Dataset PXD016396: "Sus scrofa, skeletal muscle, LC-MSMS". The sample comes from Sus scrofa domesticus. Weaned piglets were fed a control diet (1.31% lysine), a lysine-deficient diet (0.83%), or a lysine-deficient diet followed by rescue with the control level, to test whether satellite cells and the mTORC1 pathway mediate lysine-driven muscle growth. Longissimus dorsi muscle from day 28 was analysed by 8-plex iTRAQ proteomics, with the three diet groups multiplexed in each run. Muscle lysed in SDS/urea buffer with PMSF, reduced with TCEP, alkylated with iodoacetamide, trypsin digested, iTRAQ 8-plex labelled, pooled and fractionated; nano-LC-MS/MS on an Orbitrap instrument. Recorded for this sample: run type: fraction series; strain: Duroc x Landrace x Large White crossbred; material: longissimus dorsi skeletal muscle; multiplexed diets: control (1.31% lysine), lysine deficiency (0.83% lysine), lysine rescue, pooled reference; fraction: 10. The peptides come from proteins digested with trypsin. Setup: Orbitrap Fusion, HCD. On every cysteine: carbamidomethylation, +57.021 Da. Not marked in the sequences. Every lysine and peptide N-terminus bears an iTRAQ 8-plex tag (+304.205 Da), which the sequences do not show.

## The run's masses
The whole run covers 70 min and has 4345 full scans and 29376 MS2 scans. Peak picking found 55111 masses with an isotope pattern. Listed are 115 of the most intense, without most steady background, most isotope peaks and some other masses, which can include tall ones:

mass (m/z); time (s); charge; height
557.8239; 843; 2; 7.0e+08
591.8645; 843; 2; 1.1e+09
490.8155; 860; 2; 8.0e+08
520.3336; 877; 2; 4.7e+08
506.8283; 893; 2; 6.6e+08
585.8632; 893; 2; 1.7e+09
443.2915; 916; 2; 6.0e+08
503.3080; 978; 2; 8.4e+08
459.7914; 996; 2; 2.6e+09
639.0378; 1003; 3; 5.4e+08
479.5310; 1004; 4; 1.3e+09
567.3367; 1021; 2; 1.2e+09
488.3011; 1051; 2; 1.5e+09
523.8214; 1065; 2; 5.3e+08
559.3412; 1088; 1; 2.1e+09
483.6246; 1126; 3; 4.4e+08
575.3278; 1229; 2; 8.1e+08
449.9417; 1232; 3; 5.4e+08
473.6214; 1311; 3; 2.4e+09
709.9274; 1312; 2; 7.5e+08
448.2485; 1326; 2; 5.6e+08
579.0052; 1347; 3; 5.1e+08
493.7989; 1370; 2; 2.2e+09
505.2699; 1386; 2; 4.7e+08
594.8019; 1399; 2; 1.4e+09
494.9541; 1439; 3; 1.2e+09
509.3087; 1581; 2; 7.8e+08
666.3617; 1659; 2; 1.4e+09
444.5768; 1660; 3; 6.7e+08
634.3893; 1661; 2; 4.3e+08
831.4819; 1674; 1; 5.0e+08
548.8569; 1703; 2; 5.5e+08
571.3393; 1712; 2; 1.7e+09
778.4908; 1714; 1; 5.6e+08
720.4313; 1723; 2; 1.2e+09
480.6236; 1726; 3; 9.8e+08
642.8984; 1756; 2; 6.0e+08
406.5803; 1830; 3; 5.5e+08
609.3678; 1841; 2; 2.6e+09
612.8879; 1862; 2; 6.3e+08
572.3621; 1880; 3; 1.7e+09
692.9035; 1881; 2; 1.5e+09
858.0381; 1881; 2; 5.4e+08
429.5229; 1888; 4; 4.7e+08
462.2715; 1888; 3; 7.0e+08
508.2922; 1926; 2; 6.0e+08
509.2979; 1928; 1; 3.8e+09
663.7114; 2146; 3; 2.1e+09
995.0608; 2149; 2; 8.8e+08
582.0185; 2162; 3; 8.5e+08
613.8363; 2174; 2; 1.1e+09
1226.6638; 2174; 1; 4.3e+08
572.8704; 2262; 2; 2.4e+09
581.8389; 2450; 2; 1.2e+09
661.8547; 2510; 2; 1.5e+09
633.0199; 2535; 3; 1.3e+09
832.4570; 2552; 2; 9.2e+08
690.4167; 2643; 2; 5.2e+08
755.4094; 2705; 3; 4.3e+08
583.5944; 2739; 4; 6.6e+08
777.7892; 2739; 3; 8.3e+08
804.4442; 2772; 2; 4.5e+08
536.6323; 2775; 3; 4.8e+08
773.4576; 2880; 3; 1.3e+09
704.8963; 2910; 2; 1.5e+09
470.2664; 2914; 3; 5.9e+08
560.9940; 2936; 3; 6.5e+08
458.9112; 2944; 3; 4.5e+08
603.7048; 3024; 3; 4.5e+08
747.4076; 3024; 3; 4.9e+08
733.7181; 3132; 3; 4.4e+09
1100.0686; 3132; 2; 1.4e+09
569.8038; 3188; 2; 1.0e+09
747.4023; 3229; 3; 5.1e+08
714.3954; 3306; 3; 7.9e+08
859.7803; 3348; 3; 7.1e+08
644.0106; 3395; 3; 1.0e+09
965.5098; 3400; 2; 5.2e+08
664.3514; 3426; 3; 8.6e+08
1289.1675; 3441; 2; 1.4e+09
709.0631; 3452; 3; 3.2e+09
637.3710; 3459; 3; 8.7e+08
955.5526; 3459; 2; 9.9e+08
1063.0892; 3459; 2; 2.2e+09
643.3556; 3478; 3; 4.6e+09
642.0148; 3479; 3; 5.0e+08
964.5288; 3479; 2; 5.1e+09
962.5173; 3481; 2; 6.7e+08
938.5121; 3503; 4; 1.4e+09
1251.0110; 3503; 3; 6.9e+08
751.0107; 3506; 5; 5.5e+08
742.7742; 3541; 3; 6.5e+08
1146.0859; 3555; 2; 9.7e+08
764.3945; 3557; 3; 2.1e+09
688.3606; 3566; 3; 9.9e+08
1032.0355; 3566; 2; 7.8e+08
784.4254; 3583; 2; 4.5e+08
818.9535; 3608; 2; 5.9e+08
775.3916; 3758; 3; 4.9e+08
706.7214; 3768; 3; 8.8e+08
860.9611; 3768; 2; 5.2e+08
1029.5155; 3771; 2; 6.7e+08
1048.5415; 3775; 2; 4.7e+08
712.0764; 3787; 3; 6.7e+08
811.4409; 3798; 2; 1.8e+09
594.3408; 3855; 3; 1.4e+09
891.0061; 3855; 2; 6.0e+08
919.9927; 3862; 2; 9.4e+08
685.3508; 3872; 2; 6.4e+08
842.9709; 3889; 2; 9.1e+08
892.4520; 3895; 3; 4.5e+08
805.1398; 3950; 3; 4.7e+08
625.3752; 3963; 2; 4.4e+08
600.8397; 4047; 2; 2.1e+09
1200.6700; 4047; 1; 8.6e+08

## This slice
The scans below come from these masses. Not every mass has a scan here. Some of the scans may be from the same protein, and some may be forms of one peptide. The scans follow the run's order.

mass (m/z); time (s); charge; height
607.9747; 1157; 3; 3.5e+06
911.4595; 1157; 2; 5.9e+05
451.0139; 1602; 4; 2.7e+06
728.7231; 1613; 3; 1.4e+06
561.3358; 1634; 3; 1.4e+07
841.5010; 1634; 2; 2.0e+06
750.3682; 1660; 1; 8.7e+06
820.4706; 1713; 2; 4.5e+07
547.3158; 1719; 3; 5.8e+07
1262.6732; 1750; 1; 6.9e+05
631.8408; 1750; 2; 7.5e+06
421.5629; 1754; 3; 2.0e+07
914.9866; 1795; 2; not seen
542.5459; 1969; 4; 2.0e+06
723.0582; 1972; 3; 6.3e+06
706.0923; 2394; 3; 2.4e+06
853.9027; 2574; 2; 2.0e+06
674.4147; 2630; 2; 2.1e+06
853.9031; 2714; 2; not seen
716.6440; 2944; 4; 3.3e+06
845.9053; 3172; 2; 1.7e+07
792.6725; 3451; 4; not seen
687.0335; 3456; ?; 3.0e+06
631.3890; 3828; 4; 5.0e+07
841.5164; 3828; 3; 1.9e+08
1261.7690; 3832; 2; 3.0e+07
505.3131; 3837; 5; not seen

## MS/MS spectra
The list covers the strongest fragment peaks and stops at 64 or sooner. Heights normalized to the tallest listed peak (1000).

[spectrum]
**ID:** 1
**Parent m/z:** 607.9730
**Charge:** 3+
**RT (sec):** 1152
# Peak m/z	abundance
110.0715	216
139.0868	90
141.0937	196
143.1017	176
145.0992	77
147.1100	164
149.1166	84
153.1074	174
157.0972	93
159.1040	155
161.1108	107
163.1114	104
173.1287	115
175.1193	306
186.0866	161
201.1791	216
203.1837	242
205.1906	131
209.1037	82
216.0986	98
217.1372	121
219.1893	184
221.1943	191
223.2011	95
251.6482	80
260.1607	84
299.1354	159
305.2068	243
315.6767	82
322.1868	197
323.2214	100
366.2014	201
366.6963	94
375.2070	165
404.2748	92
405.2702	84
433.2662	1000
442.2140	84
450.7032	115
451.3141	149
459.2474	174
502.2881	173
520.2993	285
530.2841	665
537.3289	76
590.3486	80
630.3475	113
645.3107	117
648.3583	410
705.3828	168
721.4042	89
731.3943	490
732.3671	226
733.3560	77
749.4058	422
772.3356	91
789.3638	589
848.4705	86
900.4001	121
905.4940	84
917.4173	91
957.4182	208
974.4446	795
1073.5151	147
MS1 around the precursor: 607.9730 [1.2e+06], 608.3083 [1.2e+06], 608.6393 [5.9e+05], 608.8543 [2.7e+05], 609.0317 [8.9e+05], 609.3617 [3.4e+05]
Best candidate: QSQTVGQGSDAHFR (prob. 99%)
Source protein: Titin (A0A8D0VAN1)
Annotated peaks: {"y1": 175.12, "y2": 322.19, "y3": 459.25, "y4": 530.28, "y5": 645.31, "y7": 789.36, "y8": 917.42, "y9": 974.44, "y10": 1073.52, "b1": 433.27, "b2": 520.30, "b3": 648.36, "b4": 749.41, "b5": 848.47, "b6": 905.49, "y3-NH3": 442.21, "y7-NH3": 772.34, "y8-NH3": 900.40, "y8-NH3 2+": 450.70, "y9-NH3": 957.42, "b2-H2O": 502.29, "b3-H2O": 630.35, "b4-H2O": 731.39, "a1": 405.27, "VG internal": 157.10, "GQ internal": 186.09, "AH internal": 209.10, "SQ internal": 216.10, "H immonium": 110.07}

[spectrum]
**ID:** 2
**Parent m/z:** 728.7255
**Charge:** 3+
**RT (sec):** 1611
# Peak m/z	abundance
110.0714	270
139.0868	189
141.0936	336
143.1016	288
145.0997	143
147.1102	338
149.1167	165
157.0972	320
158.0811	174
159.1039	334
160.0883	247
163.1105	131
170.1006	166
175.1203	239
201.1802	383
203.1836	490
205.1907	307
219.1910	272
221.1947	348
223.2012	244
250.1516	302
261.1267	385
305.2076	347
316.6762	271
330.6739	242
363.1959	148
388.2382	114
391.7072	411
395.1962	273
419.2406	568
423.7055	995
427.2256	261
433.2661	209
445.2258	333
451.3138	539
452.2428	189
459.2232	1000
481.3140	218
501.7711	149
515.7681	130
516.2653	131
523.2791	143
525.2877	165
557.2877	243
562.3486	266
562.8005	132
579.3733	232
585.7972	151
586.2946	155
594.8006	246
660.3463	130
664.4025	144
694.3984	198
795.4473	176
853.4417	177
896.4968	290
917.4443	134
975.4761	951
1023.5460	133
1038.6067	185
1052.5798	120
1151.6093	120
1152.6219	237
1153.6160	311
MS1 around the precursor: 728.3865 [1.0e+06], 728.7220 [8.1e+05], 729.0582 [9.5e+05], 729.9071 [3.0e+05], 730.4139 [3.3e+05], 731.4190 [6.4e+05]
Best candidate: M[Oxidation]AHEGALTGVTTDQK picked at isotope +1 (prob. 99%)
Source protein: Titin (A0A8D0VAN1)
Annotated peaks: {"y1": 451.31, "y2": 579.37, "y3": 694.40, "y4": 795.45, "y5": 896.50, "y7": 1052.58, "y8": 1153.62, "b1": 452.24, "b2": 523.28, "b3": 660.35, "b3 2+": 330.67, "b4 2+": 395.20, "b5 2+": 423.71, "b6": 917.44, "b6 2+": 459.22, "b7 2+": 515.77, "b9 2+": 594.80, "y2-NH3": 562.35, "b6-CH4SO": 853.44, "b8-H2O 2+": 557.29, "b9-H2O 2+": 585.80, "H immonium": 110.07, "b7 2+ isotope": 516.27, "b9-H2O 2+ isotope": 586.29}

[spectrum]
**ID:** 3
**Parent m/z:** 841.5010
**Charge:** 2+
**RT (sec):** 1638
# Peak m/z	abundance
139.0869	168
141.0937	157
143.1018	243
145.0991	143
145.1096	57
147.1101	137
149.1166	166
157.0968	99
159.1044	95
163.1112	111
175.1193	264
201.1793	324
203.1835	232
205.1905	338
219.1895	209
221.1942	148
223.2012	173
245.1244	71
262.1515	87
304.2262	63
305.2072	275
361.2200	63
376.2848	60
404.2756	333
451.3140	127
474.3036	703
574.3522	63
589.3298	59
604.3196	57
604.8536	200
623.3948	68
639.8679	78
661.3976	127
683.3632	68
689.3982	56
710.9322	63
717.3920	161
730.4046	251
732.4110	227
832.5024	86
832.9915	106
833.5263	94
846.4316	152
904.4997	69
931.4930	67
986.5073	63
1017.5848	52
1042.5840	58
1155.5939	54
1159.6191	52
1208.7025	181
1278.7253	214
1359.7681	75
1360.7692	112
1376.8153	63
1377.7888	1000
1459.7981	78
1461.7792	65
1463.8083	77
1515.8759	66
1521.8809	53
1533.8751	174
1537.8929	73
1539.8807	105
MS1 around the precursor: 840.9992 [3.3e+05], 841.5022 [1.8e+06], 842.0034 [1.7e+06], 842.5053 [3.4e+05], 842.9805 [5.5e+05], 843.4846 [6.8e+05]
Best candidate: VKEQDLVSR (prob. 99%)
Source protein: Titin (A0A8D0VAN1)
Annotated peaks: {"y1": 175.12, "y2": 262.15, "y3": 361.22, "y4": 474.30, "y5": 589.33, "y6": 717.39, "y7": 846.43, "y8": 1278.73, "y8 2+": 639.87, "b1": 404.28, "b5": 1208.70, "b5 2+": 604.85, "b6 2+": 661.40, "b7 2+": 710.93, "y2-NH3": 245.12, "a1": 376.28, "precursor-H2O 2+": 832.50, "precursor-NH3 2+": 832.99}

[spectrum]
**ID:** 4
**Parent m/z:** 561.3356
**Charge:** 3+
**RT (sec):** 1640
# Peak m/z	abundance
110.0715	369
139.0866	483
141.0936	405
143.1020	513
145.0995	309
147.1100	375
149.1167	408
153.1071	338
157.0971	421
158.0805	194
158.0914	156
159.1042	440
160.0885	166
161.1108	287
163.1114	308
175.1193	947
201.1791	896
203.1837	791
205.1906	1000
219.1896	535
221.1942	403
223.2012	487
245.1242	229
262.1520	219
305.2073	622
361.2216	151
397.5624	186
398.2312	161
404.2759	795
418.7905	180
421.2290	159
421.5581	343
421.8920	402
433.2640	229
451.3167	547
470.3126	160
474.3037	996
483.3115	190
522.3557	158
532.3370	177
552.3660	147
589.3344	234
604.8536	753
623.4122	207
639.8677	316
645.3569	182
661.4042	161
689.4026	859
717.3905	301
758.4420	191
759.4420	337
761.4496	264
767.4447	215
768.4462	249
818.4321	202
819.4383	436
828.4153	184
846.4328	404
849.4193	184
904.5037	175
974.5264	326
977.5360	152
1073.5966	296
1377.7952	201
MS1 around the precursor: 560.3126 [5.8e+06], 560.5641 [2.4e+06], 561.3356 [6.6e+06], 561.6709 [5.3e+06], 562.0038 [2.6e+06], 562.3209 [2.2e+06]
The same neutral mass as scan 3, in a different charge state and at about the same time. Shared peaks include that scan's y1, y2, y3, y4, y5, y6, y7 and y8 2+.
Best candidate: VKEQDLVSR (prob. 99%)
Source protein: Titin (A0A8D0VAN1)
Annotated peaks: {"y1": 175.12, "y2": 262.15, "y3": 361.22, "y4": 474.30, "y5": 589.33, "y6": 717.39, "y7": 846.43, "y8 2+": 639.87, "b1": 404.28, "b2 2+": 418.79, "b3 2+": 483.31, "b5 2+": 604.85, "b6 2+": 661.40, "y1-NH3": 158.09, "y2-NH3": 245.12, "y7-H2O": 828.42}

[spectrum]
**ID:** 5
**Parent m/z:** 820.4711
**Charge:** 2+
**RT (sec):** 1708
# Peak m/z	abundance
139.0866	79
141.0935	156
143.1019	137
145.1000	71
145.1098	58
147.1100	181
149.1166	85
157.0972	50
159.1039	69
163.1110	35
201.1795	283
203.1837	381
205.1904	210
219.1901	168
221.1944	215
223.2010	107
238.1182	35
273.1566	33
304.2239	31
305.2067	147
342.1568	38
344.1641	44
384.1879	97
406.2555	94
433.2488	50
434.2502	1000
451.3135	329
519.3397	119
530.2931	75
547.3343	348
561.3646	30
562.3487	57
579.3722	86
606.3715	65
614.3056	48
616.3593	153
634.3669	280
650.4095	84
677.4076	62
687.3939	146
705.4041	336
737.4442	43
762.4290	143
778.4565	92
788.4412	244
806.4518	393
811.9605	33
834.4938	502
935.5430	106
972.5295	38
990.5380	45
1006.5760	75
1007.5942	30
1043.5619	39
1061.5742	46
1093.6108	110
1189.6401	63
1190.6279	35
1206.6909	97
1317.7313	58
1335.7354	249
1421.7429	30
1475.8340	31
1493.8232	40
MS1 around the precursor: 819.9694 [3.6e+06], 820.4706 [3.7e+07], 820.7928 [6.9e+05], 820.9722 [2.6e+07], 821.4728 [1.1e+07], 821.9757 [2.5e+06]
Best candidate: ELSATPSAQK (prob. 99%)
Source protein: Titin (A0A8D0VAN1)
Annotated peaks: {"y1": 451.31, "y2": 579.37, "y3": 650.41, "y4": 737.44, "y5": 834.49, "y6": 935.54, "y7": 1006.58, "y8": 1093.61, "y9": 1206.69, "b1": 434.25, "b2": 547.33, "b3": 634.37, "b4": 705.40, "b5": 806.45, "b7": 990.54, "b8": 1061.57, "b9": 1189.64, "y2-H2O": 561.36, "y2-NH3": 562.35, "b3-H2O": 616.36, "b4-H2O": 687.39, "b5-H2O": 788.44, "b7-H2O": 972.53, "b8-H2O": 1043.56, "a1": 406.26, "a2": 519.34, "a3": 606.37, "a4": 677.41, "a5": 778.46, "precursor-NH3 2+": 811.96, "PSAQ internal": 384.19}

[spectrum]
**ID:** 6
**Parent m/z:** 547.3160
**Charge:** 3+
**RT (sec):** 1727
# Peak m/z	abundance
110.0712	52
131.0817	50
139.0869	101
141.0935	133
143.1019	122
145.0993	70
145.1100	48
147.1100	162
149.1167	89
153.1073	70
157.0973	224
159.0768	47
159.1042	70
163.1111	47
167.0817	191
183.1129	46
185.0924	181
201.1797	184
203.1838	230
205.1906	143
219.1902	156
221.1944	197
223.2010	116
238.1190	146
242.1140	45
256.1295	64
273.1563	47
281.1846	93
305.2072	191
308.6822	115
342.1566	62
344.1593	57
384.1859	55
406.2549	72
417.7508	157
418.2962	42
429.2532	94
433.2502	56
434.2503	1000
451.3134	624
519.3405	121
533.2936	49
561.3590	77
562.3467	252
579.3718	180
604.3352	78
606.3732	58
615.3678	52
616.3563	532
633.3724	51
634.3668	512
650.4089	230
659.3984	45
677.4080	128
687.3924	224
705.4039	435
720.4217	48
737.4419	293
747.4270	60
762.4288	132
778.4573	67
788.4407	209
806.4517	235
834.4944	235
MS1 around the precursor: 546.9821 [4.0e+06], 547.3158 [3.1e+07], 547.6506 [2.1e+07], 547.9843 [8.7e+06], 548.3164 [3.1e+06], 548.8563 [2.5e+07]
The same neutral mass as scan 5, at another charge and at about the same time. The peaks in common include that scan's b3, b4, b5, y1, y2, y3, y4 and y5.
Best candidate: ELSATPSAQK (prob. 99%)
Source protein: Titin (A0A8D0VAN1)
Annotated peaks: {"y1": 451.31, "y2": 579.37, "y3": 650.41, "y4": 737.44, "y5": 834.49, "y5 2+": 417.75, "b1": 434.25, "b3": 634.37, "b4": 705.40, "b5": 806.45, "y2-H2O": 561.36, "y2-NH3": 562.35, "y4-NH3": 720.42, "b3-H2O": 616.36, "b4-H2O": 687.39, "b5-H2O": 788.44, "a1": 406.25, "a2": 519.34, "a3": 606.37, "a4": 677.41, "a5": 778.46, "SA-CO internal": 131.08, "PS-CO internal": 157.10, "SA internal": 159.08, "PS-H2O internal": 167.08, "PS internal": 185.09, "PSA-H2O internal": 238.12, "PSA internal": 256.13, "PSAQ internal": 384.19}

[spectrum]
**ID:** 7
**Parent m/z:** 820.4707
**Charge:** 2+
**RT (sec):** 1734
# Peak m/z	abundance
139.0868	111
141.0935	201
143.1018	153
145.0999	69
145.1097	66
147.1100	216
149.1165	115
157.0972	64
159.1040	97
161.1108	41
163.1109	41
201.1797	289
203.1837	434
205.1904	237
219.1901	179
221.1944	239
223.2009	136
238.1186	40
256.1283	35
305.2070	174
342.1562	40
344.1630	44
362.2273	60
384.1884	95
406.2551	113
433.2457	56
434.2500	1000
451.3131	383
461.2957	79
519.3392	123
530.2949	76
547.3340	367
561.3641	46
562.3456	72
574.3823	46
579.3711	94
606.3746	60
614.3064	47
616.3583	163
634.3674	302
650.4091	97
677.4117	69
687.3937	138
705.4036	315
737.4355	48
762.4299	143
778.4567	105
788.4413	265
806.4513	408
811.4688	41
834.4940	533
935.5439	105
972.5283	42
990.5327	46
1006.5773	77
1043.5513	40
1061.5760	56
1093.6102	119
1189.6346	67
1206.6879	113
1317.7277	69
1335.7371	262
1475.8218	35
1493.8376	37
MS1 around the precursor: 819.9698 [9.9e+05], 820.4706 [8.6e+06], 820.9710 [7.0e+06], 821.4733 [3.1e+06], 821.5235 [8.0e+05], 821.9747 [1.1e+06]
Same neutral mass as scan 6, at another charge and at about the same time. The peaks in common include scan 6's b3, b4, b5, y1, y2, y3, y4 and y5.
Best candidate: ELSATPSAQK (prob. 99%)
Source protein: Titin (A0A8D0VAN1)
Annotated peaks: {"y1": 451.31, "y2": 579.37, "y3": 650.41, "y4": 737.44, "y5": 834.49, "y6": 935.54, "y7": 1006.58, "y8": 1093.61, "y9": 1206.69, "b1": 434.25, "b2": 547.33, "b3": 634.37, "b4": 705.40, "b5": 806.45, "b7": 990.53, "b8": 1061.58, "b9": 1189.63, "y2-H2O": 561.36, "y2-NH3": 562.35, "b3-H2O": 616.36, "b4-H2O": 687.39, "b5-H2O": 788.44, "b7-H2O": 972.53, "b8-H2O": 1043.55, "a1": 406.26, "a2": 519.34, "a3": 606.37, "a4": 677.41, "a5": 778.46, "precursor-H2O 2+": 811.47, "PSA-H2O internal": 238.12, "PSA internal": 256.13}

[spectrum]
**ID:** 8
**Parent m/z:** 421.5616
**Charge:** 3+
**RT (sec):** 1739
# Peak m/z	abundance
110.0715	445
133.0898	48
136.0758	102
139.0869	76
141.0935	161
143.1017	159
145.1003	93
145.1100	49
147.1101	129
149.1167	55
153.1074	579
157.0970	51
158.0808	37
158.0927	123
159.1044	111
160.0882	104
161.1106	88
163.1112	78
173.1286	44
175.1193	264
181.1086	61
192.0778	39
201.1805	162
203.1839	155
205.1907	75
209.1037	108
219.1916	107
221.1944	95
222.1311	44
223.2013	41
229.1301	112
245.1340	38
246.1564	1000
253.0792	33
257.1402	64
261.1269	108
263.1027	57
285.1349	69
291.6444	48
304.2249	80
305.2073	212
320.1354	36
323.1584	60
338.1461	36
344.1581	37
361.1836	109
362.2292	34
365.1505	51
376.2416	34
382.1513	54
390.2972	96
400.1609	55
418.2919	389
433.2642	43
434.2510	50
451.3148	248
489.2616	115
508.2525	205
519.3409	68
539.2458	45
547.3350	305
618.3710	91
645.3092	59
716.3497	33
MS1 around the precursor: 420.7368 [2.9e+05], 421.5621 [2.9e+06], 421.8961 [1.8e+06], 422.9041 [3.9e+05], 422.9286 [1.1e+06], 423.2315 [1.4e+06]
Best candidate: IEAHFDAR (prob. 99%)
Source protein: Titin (A0A8D0VAN1)
Annotated peaks: {"y1": 175.12, "y2": 246.16, "y3": 361.18, "y4": 508.25, "y5": 645.31, "y5 2+": 323.16, "y6": 716.35, "b1": 418.29, "b2": 547.34, "b3": 618.37, "y1-NH3": 158.09, "y2-NH3": 229.13, "y3-NH3": 344.16, "a1": 390.30, "a2": 519.34, "AH-CO internal": 181.11, "AH internal": 209.10, "HF-CO internal": 257.14, "FD internal": 263.10, "HF internal": 285.13, "EAH-H2O internal": 320.14, "EAH internal": 338.15, "HFD internal": 400.16, "H immonium": 110.07}

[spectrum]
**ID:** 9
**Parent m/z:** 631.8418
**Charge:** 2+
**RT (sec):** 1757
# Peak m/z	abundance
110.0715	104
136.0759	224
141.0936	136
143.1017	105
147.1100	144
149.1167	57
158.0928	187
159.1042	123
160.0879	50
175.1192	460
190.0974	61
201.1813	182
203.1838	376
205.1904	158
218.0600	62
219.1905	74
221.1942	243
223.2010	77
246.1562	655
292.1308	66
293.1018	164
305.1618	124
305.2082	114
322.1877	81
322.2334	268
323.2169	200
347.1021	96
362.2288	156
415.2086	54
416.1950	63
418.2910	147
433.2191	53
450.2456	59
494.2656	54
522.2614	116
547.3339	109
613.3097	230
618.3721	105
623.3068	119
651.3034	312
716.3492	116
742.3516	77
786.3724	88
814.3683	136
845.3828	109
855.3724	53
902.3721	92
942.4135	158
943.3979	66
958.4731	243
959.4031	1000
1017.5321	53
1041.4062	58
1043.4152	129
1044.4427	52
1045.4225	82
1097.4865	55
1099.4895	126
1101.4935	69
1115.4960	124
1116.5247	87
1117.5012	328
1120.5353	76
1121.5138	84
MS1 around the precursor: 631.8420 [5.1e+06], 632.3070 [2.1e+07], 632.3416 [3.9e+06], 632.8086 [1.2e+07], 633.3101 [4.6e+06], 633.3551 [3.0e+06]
The same neutral mass as scan 8, at another charge and at about the same time. Shared peaks include scan 8's b1, b2, b3, y1, y2 and y6.
Best candidate: IEAHFDAR (prob. 98%)
Source protein: Titin (A0A8D0VAN1)
Annotated peaks: {"y1": 175.12, "y2": 246.16, "y6": 716.35, "y7": 845.38, "b1": 418.29, "b2": 547.33, "b3": 618.37, "b6": 1017.53, "y1-NH3": 158.09, "H immonium": 110.07}

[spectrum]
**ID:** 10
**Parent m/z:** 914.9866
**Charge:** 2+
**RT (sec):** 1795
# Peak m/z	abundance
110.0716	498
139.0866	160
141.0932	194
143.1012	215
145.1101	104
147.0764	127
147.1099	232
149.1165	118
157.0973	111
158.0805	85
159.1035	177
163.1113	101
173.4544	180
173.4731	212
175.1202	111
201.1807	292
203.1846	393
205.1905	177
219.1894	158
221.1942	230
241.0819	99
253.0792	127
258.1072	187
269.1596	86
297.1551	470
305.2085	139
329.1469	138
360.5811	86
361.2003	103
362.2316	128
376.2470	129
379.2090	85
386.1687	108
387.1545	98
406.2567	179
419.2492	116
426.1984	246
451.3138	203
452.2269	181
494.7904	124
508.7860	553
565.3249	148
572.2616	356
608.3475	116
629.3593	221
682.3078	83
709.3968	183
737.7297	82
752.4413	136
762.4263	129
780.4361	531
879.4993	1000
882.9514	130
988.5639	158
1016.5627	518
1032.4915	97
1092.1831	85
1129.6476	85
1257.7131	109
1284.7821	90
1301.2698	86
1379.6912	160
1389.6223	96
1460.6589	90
Best candidate: TTTTAVHIQPAQEQ (prob. 99%)
Source protein: Titin (A0A8D0VAN1)
Annotated peaks: {"y1": 147.08, "y5": 572.26, "b1": 406.26, "b3": 608.35, "b4": 709.40, "b5": 780.44, "b6": 879.50, "b7": 1016.56, "b7 2+": 508.79, "b8": 1129.65, "b8 2+": 565.32, "b9": 1257.71, "b9 2+": 629.36, "y2-H2O": 258.11, "y3-H2O": 386.17, "y3-NH3": 387.15, "y6-H2O": 682.31, "y9-NH3": 1032.49, "b5-H2O": 762.43, "a5": 752.44, "a7": 988.56, "QPA internal": 297.16, "HIQ internal": 379.21, "PAQE internal": 426.20, "H immonium": 110.07, "tag ion": 305.21}

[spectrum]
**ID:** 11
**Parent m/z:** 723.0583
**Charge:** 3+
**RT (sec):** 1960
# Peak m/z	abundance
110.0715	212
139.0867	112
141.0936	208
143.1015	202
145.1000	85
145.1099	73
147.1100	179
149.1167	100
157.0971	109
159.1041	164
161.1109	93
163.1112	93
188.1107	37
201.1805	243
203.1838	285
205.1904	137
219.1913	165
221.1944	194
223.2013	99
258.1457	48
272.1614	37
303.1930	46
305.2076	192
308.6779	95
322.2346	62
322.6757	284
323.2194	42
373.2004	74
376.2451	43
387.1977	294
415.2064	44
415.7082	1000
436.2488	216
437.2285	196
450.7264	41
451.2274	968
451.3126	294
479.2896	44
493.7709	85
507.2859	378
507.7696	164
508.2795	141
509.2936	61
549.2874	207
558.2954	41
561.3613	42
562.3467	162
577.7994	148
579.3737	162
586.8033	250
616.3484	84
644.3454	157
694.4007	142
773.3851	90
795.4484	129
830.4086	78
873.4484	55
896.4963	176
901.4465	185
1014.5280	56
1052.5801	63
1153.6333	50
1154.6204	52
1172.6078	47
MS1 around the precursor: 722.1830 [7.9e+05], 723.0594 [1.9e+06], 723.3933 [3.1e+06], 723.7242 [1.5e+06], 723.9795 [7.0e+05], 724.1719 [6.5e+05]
Best candidate: MAHEGALTGVTTDQK (prob. 99%)
Source protein: Titin (A0A8D0VAN1)
Annotated peaks: {"y1": 451.31, "y2": 579.37, "y3": 694.40, "y4": 795.45, "y5": 896.50, "y7": 1052.58, "y8": 1153.63, "b1": 436.25, "b2": 507.29, "b3": 644.35, "b3 2+": 322.68, "b4": 773.39, "b4 2+": 387.20, "b5": 830.41, "b5 2+": 415.71, "b6": 901.45, "b6 2+": 451.23, "b7": 1014.53, "b7 2+": 507.77, "b8 2+": 558.30, "b9": 1172.61, "b9 2+": 586.80, "y2-H2O": 561.36, "y2-NH3": 562.35, "b8-H2O 2+": 549.29, "b9-H2O 2+": 577.80, "a2": 479.29, "a3": 616.35, "a6": 873.45, "GV internal": 157.10, "TGV internal": 258.15, "LTG internal": 272.16, "H immonium": 110.07}

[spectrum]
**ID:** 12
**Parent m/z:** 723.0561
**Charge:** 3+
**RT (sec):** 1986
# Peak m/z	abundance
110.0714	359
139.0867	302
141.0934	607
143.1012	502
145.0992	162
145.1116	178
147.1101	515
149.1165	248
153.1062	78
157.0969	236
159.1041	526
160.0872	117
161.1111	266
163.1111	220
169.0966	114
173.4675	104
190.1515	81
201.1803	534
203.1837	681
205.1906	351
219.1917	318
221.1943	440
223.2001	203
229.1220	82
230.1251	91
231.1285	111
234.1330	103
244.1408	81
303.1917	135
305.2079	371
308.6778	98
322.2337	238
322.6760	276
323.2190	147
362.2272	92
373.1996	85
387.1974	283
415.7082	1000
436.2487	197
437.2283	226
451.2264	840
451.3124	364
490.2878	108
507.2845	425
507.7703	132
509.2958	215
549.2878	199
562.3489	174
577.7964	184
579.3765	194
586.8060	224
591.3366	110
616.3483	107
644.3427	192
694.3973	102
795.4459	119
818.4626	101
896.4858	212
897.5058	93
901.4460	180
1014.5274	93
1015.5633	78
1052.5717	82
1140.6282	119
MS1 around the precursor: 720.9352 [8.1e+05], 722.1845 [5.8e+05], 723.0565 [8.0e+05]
The same precursor as scan 11 and at about the same time. The peaks in common include that scan's b7 2+, b9 2+, y1, y2, y3, y4, y5 and y7.
Best candidate: MAHEGALTGVTTDQK (prob. 99%)
Source protein: Titin (A0A8D0VAN1)
Annotated peaks: {"y1": 451.31, "y2": 579.38, "y3": 694.40, "y4": 795.45, "y5": 896.49, "y7": 1052.57, "b1": 436.25, "b2": 507.28, "b3": 644.34, "b3 2+": 322.68, "b4 2+": 387.20, "b5 2+": 415.71, "b6": 901.45, "b6 2+": 451.23, "b7": 1014.53, "b7 2+": 507.77, "b9 2+": 586.81, "y2-NH3": 562.35, "b8-H2O 2+": 549.29, "b9-H2O 2+": 577.80, "a3": 616.35, "H immonium": 110.07, "tag ion": 305.21}

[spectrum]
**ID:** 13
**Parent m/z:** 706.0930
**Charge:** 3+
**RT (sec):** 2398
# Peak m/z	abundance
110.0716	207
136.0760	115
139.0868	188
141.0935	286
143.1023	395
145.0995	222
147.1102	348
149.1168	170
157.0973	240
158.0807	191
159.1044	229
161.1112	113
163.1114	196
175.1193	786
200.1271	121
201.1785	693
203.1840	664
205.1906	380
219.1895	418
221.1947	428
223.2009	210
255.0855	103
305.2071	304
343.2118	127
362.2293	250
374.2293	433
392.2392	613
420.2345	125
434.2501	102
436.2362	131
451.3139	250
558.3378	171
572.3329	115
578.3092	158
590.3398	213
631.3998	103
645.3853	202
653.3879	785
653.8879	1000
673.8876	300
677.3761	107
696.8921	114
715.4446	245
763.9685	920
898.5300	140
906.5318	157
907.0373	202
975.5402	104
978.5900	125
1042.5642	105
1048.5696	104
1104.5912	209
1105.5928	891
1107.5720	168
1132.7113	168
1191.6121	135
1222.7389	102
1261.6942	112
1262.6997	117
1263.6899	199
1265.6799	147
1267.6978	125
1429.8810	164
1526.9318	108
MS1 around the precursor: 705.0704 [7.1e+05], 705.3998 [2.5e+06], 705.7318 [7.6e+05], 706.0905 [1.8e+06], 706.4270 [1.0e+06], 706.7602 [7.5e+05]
Best candidate: SPTPPSIAAKAQLAR (prob. 90%)
Source protein: Titin (A0A8D0VAN1)
Annotated peaks: {"y1": 175.12, "y5": 558.34, "y8": 1132.71, "y11": 1429.88, "y11 2+": 715.44, "y12": 1526.93, "y12 2+": 763.97, "b3": 590.34, "b3-H2O": 572.33}

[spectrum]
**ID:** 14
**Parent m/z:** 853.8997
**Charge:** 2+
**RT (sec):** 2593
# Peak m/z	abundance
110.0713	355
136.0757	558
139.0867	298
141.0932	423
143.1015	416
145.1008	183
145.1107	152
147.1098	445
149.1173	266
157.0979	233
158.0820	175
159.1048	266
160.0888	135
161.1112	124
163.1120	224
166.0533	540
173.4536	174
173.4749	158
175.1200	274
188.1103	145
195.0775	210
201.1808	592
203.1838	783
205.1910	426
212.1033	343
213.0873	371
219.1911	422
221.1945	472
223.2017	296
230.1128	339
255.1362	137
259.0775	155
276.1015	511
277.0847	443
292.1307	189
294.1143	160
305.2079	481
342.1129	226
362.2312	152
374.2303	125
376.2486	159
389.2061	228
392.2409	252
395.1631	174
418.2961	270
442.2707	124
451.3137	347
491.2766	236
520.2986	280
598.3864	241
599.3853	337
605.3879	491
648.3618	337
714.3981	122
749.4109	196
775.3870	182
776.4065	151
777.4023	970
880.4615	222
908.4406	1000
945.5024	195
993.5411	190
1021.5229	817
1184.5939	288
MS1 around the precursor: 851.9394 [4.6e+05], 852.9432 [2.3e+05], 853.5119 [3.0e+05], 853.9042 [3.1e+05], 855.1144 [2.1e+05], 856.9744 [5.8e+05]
Best candidate: SQQEMLYQTQM[Oxidation] (prob. 99%)
Source protein: Titin (A0A8D0VAN1)
Annotated peaks: {"y1": 166.05, "y2": 294.11, "y3": 395.16, "b1": 392.24, "b2": 520.30, "b3": 648.36, "b4": 777.40, "b5": 908.44, "b6": 1021.52, "b7": 1184.59, "y2-CH4SO": 230.11, "y2-H2O": 276.10, "y2-NH3": 277.08, "a4": 749.41, "Y immonium": 136.08}

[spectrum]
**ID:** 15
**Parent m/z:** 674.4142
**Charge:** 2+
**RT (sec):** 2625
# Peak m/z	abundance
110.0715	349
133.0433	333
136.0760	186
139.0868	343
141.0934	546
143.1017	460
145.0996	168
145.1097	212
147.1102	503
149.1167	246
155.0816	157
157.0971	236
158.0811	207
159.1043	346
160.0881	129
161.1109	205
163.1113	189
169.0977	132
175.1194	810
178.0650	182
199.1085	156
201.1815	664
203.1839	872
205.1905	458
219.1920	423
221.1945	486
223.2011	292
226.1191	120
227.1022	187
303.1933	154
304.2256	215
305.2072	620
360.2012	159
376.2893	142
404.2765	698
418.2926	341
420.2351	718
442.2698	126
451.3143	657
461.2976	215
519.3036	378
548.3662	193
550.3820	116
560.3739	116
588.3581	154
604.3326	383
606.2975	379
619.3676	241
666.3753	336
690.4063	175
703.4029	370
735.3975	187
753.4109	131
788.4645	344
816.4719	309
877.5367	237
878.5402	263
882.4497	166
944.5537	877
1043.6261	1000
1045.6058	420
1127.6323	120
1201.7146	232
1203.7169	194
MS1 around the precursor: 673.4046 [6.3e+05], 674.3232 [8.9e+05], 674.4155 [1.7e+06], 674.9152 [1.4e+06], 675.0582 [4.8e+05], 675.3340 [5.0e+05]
Best candidate: VGVSITAAAVR (prob. 98%)
Source protein: Titin (A0A8D0VAN1)
Annotated peaks: {"y1": 175.12, "y6": 588.36, "y8": 788.46, "y10": 944.55, "b1": 404.28, "b2": 461.30, "b3": 560.37, "a1": 376.29}

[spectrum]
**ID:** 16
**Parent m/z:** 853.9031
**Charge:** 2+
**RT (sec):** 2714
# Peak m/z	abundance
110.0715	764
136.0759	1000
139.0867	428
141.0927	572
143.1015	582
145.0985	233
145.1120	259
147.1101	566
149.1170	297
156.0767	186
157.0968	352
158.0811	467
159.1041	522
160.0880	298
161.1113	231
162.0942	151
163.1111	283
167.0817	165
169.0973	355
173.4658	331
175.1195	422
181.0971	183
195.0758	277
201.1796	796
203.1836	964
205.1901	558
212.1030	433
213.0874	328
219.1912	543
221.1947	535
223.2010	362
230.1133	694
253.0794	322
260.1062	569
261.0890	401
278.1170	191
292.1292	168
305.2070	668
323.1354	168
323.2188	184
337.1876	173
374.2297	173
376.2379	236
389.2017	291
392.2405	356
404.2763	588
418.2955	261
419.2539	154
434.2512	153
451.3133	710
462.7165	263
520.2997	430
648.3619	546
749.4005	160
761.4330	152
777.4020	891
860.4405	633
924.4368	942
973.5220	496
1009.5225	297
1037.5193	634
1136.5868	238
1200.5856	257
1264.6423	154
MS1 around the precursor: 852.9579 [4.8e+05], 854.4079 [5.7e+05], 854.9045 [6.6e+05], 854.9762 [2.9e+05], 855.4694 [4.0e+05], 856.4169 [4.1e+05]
Same precursor as scan 14, but 2 min later. A modification may sit on another residue here, which would move the fragments between the two sites. Shared peaks include that scan's b1, b2, b3 and b4.
Best candidate: SQQEM[Oxidation]LYQTQM (prob. 99%)
Source protein: Titin (A0A8D0VAN1)
Annotated peaks: {"y2": 278.12, "b1": 392.24, "b2": 520.30, "b3": 648.36, "b4": 777.40, "b5": 924.44, "b6": 1037.52, "b7": 1200.59, "y2-H2O": 260.11, "y2-NH3": 261.09, "b5-CH4SO": 860.44, "b6-CH4SO": 973.52, "b7-CH4SO": 1136.59, "b8-CH4SO": 1264.64, "a6": 1009.52, "Y immonium": 136.08}

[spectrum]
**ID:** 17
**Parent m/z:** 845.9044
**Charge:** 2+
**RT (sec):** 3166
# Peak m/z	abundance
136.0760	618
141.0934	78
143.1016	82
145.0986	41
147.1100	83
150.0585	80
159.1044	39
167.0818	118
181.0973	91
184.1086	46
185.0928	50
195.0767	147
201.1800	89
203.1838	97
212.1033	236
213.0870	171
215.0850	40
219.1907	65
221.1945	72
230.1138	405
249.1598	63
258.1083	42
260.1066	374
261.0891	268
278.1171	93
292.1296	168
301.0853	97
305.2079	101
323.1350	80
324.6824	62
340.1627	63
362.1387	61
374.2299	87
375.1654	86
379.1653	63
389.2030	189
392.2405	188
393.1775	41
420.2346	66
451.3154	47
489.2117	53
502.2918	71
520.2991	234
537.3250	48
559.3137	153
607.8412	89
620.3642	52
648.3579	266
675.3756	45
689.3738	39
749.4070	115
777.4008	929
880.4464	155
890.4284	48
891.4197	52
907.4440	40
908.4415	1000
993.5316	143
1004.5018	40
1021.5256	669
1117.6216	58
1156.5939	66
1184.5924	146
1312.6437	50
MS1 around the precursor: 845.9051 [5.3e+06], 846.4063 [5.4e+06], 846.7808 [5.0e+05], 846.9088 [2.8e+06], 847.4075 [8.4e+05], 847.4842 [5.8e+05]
Relative to scan 14, the neutral mass is about 15.99 Da lighter. Recurring here: scan 14's b1, b2, b3, b4, b5, b6 and b7. Shifted by that mass: that scan's y1 to 150.06, y2 to 278.12, y3 to 379.17.
Best candidate: SQQEMLYQTQM (prob. 99%)
Source protein: Titin (A0A8D0VAN1)
Annotated peaks: {"y1": 150.06, "y2": 278.12, "y3": 379.17, "b1": 392.24, "b2": 520.30, "b3": 648.36, "b4": 777.40, "b5": 908.44, "b6": 1021.53, "b7": 1184.59, "b8": 1312.64, "y2-H2O": 260.11, "y2-NH3": 261.09, "y3-NH3": 362.14, "y4-H2O": 489.21, "b2-H2O": 502.29, "b5-H2O": 890.43, "b5-NH3": 891.42, "b6-NH3": 1004.50, "a3": 620.36, "a4": 749.41, "a5": 880.45, "a6": 993.53, "a7": 1156.59, "QT-H2O internal": 212.10, "QT internal": 230.11, "QE internal": 258.11, "YQ internal": 292.13, "YQT-H2O internal": 375.17, "YQT internal": 393.18, "Y immonium": 136.08}

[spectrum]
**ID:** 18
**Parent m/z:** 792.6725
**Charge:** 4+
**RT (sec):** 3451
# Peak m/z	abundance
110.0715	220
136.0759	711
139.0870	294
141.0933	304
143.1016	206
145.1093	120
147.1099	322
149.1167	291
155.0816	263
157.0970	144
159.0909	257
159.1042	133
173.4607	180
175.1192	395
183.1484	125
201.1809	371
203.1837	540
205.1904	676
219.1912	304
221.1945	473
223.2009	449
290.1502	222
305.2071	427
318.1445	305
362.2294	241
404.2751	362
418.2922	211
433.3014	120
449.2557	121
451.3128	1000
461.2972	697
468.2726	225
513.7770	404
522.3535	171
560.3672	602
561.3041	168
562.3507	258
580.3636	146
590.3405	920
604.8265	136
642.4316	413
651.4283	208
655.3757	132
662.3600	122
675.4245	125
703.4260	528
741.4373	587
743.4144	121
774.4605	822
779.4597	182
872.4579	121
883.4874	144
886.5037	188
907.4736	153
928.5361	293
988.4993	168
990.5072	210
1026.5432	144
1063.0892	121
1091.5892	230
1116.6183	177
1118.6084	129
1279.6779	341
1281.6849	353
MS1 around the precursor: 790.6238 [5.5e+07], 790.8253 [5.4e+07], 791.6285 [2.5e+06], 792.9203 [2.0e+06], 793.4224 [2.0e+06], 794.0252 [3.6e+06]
Best candidate: VGEIAPGYVYSEYEKEYEK picked at isotope +2 (prob. 99%)
Source protein: Titin (A0A8D0VAN1)
Annotated peaks: {"y1": 451.31, "y2": 580.36, "y3": 743.41, "y4": 872.46, "y10 2+": 988.50, "b1": 404.28, "b2": 461.30, "b3": 590.34, "b4": 703.43, "b5": 774.46, "b7": 928.54, "b8": 1091.59, "a2": 433.30, "a3": 562.35, "a4": 675.42, "PGY internal": 318.14, "Y immonium": 136.08, "tag ion": 305.21}

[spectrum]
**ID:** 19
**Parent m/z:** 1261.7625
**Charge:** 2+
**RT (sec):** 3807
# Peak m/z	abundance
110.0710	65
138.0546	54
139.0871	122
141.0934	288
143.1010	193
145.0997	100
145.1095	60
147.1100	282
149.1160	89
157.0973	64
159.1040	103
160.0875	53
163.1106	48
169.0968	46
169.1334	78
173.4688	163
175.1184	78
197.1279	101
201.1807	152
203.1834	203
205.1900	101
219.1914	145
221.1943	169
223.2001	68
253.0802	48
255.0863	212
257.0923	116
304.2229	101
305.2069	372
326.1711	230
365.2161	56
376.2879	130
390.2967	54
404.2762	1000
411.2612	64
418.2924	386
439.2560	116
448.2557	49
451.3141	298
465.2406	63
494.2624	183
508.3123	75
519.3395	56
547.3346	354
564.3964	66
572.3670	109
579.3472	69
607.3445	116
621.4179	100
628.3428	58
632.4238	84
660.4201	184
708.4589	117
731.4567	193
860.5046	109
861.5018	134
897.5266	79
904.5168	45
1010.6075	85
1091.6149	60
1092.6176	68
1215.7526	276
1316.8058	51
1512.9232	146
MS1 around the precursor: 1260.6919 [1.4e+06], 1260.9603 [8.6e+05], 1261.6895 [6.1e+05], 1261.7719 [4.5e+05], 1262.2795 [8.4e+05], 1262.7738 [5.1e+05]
Best candidate: VPAPVEIPVTPPTLVSGLK (prob. 99%)
Source protein: Titin (A0A8D0VAN1)
Annotated peaks: {"y1": 451.31, "y2": 564.40, "y3": 621.42, "y4": 708.46, "y9": 1215.75, "y10": 1316.81, "y12": 1512.92, "b1": 404.28, "b3": 572.37, "b6": 897.53, "b7": 1010.61, "a1": 376.29, "PAPV internal": 365.22, "PPTLV internal": 508.31}

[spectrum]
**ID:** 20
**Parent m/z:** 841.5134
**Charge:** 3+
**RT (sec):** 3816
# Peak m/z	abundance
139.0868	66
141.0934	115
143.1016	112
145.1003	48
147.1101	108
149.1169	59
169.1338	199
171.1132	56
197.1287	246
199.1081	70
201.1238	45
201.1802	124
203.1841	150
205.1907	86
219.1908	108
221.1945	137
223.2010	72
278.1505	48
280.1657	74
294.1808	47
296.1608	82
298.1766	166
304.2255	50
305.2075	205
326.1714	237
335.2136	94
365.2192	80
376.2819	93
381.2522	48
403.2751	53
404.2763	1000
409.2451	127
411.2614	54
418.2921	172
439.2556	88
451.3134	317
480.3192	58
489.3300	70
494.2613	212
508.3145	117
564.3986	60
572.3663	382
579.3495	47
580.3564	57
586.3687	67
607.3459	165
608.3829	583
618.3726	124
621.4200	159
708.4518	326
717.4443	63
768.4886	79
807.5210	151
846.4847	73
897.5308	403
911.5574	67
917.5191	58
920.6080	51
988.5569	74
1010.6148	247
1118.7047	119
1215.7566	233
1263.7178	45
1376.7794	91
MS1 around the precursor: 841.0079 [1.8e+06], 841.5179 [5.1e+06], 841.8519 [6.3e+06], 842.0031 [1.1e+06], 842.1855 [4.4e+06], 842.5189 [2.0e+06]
Same neutral mass as scan 19, in a different charge state and at about the same time. The peaks in common include that scan's b3, b6, b7, y1, y2, y3, y4 and y9.
Best candidate: VPAPVEIPVTPPTLVSGLK (prob. 99%)
Source protein: Titin (A0A8D0VAN1)
Annotated peaks: {"y1": 451.31, "y2": 564.40, "y3": 621.42, "y4": 708.45, "y5": 807.52, "y6": 920.61, "y8": 1118.70, "y9": 1215.76, "y9 2+": 608.38, "b1": 404.28, "b3": 572.37, "b5": 768.49, "b6": 897.53, "b7": 1010.61, "a1": 376.28, "PV-CO internal": 169.13, "GL internal": 171.11, "PV internal": 197.13, "TP internal": 199.11, "VT internal": 201.12, "TPP-H2O internal": 278.15, "PVT-H2O internal": 280.17, "TPP internal": 296.16, "PVT internal": 298.18, "PVE internal": 326.17, "PAPV internal": 365.22, "PPTL internal": 409.25, "IPVT internal": 411.26, "PVEI internal": 439.26, "PAPVE internal": 494.26, "PPTLV internal": 508.31, "PAPVEI internal": 607.35}

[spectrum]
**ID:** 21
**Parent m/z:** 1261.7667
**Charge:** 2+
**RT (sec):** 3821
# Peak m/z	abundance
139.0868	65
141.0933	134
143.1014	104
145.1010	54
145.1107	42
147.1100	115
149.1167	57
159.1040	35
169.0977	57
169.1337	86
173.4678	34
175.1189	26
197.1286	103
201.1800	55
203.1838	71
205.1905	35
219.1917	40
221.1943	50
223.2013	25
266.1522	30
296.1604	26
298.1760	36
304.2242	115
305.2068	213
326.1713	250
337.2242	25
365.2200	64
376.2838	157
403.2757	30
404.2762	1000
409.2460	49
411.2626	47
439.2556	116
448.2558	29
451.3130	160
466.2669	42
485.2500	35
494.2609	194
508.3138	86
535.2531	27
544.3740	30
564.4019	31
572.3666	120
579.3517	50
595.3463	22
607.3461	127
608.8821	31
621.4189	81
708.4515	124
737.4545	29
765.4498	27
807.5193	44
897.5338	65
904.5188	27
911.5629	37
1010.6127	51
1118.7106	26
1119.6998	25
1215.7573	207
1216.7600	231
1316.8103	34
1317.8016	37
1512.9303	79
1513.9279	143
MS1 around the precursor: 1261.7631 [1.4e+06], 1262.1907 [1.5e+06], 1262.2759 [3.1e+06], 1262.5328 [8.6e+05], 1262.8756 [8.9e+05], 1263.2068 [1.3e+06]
Same neutral mass as scan 20, at another charge and at about the same time. Recurring here: that scan's b7, y1, y2, y3, y4, y5, y8 and y9.
Best candidate: VPAPVEIPVTPPTLVSGLK (prob. 99%)
Source protein: Titin (A0A8D0VAN1)
Annotated peaks: {"y1": 451.31, "y2": 564.40, "y3": 621.42, "y4": 708.45, "y5": 807.52, "y8": 1118.71, "y9": 1215.76, "y10": 1316.81, "y12": 1512.93, "b1": 404.28, "b3": 572.37, "b6": 897.53, "b7": 1010.61, "a1": 376.28, "a3": 544.37, "TPP internal": 296.16, "PVT internal": 298.18, "PVE internal": 326.17, "PVEI internal": 439.26, "PAPVE internal": 494.26, "PPTLV internal": 508.31, "y9 isotope": 1216.76, "y12 isotope": 1513.93}

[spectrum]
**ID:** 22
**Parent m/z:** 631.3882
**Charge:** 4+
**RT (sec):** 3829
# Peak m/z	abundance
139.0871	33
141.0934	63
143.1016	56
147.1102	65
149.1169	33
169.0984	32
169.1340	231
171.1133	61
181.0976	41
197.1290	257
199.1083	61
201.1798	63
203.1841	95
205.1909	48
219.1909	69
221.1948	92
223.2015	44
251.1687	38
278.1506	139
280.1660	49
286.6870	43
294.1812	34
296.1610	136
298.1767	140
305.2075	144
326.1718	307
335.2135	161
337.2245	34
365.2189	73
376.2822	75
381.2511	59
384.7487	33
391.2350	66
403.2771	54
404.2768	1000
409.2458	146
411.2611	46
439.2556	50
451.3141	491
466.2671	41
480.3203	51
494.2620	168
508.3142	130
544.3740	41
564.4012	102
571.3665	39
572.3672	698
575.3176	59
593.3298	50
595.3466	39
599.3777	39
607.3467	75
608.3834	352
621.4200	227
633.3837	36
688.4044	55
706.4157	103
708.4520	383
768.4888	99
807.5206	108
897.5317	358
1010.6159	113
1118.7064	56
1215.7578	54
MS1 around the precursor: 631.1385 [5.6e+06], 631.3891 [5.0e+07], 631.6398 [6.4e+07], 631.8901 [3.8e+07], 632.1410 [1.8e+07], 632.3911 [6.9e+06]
The same neutral mass as scan 21, at another charge and at about the same time. Shared peaks include scan 21's b7, y1, y2, y3, y4, y5, y8 and y9.
Best candidate: VPAPVEIPVTPPTLVSGLK (prob. 99%)
Source protein: Titin (A0A8D0VAN1)
Annotated peaks: {"y1": 451.31, "y2": 564.40, "y3": 621.42, "y4": 708.45, "y5": 807.52, "y8": 1118.71, "y9": 1215.76, "y9 2+": 608.38, "b1": 404.28, "b3": 572.37, "b5": 768.49, "b6": 897.53, "b7": 1010.62, "y9-H2O 2+": 599.38, "a1": 376.28, "a3": 544.37, "PA internal": 169.10, "PV-CO internal": 169.13, "GL internal": 171.11, "TP-H2O internal": 181.10, "PV internal": 197.13, "TP internal": 199.11, "TPP-H2O internal": 278.15, "PVT-H2O internal": 280.17, "TPP internal": 296.16, "PVT internal": 298.18, "PVE internal": 326.17, "PAPV internal": 365.22, "PPTL internal": 409.25, "IPVT internal": 411.26, "PVEI internal": 439.26, "PAPVE internal": 494.26, "PPTLV internal": 508.31, "PVTPPT internal": 593.33, "PPTLVS internal": 595.35, "PAPVEI internal": 607.35}

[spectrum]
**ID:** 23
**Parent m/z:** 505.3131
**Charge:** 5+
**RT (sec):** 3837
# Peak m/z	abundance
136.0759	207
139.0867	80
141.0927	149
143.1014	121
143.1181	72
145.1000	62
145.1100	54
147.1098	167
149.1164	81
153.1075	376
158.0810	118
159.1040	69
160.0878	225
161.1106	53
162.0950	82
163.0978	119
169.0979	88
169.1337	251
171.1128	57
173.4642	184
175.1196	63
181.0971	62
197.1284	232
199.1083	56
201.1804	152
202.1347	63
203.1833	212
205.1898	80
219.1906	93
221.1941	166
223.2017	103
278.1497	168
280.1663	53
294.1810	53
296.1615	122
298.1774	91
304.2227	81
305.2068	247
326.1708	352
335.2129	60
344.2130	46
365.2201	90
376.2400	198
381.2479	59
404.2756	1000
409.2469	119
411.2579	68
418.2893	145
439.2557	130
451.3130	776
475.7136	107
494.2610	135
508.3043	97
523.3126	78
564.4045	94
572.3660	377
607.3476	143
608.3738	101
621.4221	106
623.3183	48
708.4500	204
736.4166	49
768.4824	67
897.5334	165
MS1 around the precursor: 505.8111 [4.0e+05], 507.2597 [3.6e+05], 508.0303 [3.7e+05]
Same neutral mass as scan 22, at another charge and at about the same time. The peaks in common include that scan's b3, b5, b6, y1, y2, y3, y4 and y9 2+.
Best candidate: VPAPVEIPVTPPTLVSGLK (prob. 99%)
Source protein: Titin (A0A8D0VAN1)
Annotated peaks: {"y1": 451.31, "y2": 564.40, "y3": 621.42, "y4": 708.45, "y9 2+": 608.37, "b1": 404.28, "b3": 572.37, "b5": 768.48, "b6": 897.53, "PVE internal": 326.17, "IPVT internal": 411.26}

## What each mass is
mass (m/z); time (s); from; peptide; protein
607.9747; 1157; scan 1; QSQTVGQGSDAHFR; Titin (A0A8D0VAN1)
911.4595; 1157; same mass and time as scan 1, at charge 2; QSQTVGQGSDAHFR; Titin (A0A8D0VAN1)
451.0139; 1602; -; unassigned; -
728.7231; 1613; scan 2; M[Oxidation]AHEGALTGVTTDQK picked at isotope +1; Titin (A0A8D0VAN1)
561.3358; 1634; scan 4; VKEQDLVSR; Titin (A0A8D0VAN1)
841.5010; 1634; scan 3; VKEQDLVSR; Titin (A0A8D0VAN1)
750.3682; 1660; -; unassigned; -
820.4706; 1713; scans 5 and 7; ELSATPSAQK; Titin (A0A8D0VAN1)
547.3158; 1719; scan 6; ELSATPSAQK; Titin (A0A8D0VAN1)
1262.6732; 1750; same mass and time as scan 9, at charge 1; IEAHFDAR; Titin (A0A8D0VAN1)
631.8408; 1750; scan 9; IEAHFDAR; Titin (A0A8D0VAN1)
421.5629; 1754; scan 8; IEAHFDAR; Titin (A0A8D0VAN1)
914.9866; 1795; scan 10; TTTTAVHIQPAQEQ; Titin (A0A8D0VAN1)
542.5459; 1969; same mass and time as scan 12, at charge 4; MAHEGALTGVTTDQK; Titin (A0A8D0VAN1)
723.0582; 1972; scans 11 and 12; MAHEGALTGVTTDQK; Titin (A0A8D0VAN1)
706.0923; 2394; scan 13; SPTPPSIAAKAQLAR; Titin (A0A8D0VAN1)
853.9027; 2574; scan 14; SQQEMLYQTQM[Oxidation]; Titin (A0A8D0VAN1)
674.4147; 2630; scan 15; VGVSITAAAVR; Titin (A0A8D0VAN1)
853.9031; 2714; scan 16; SQQEM[Oxidation]LYQTQM; Titin (A0A8D0VAN1)
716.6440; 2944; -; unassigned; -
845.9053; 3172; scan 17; SQQEMLYQTQM; Titin (A0A8D0VAN1)
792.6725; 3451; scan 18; VGEIAPGYVYSEYEKEYEK picked at isotope +2; Titin (A0A8D0VAN1)
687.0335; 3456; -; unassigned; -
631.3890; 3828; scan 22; VPAPVEIPVTPPTLVSGLK; Titin (A0A8D0VAN1)
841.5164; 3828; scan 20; VPAPVEIPVTPPTLVSGLK; Titin (A0A8D0VAN1)
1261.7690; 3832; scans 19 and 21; VPAPVEIPVTPPTLVSGLK; Titin (A0A8D0VAN1)
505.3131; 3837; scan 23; VPAPVEIPVTPPTLVSGLK; Titin (A0A8D0VAN1)

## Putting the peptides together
- Scans 1, 2, 3, 4, 5, 6, 7, 8, 9, 10, 11, 12, 13, 14, 15, 16, 17, 18, 19, 20, 21, 22 and 23: 11 peptides of Titin (A0A8D0VAN1). These scans cover residues 225-232, 265-279, 441-454, 564-572, 789-798, 846-856, 876-894, 1127-1137, 1146-1164, 1761-1775 and 2024-2037 of its 26898 residues.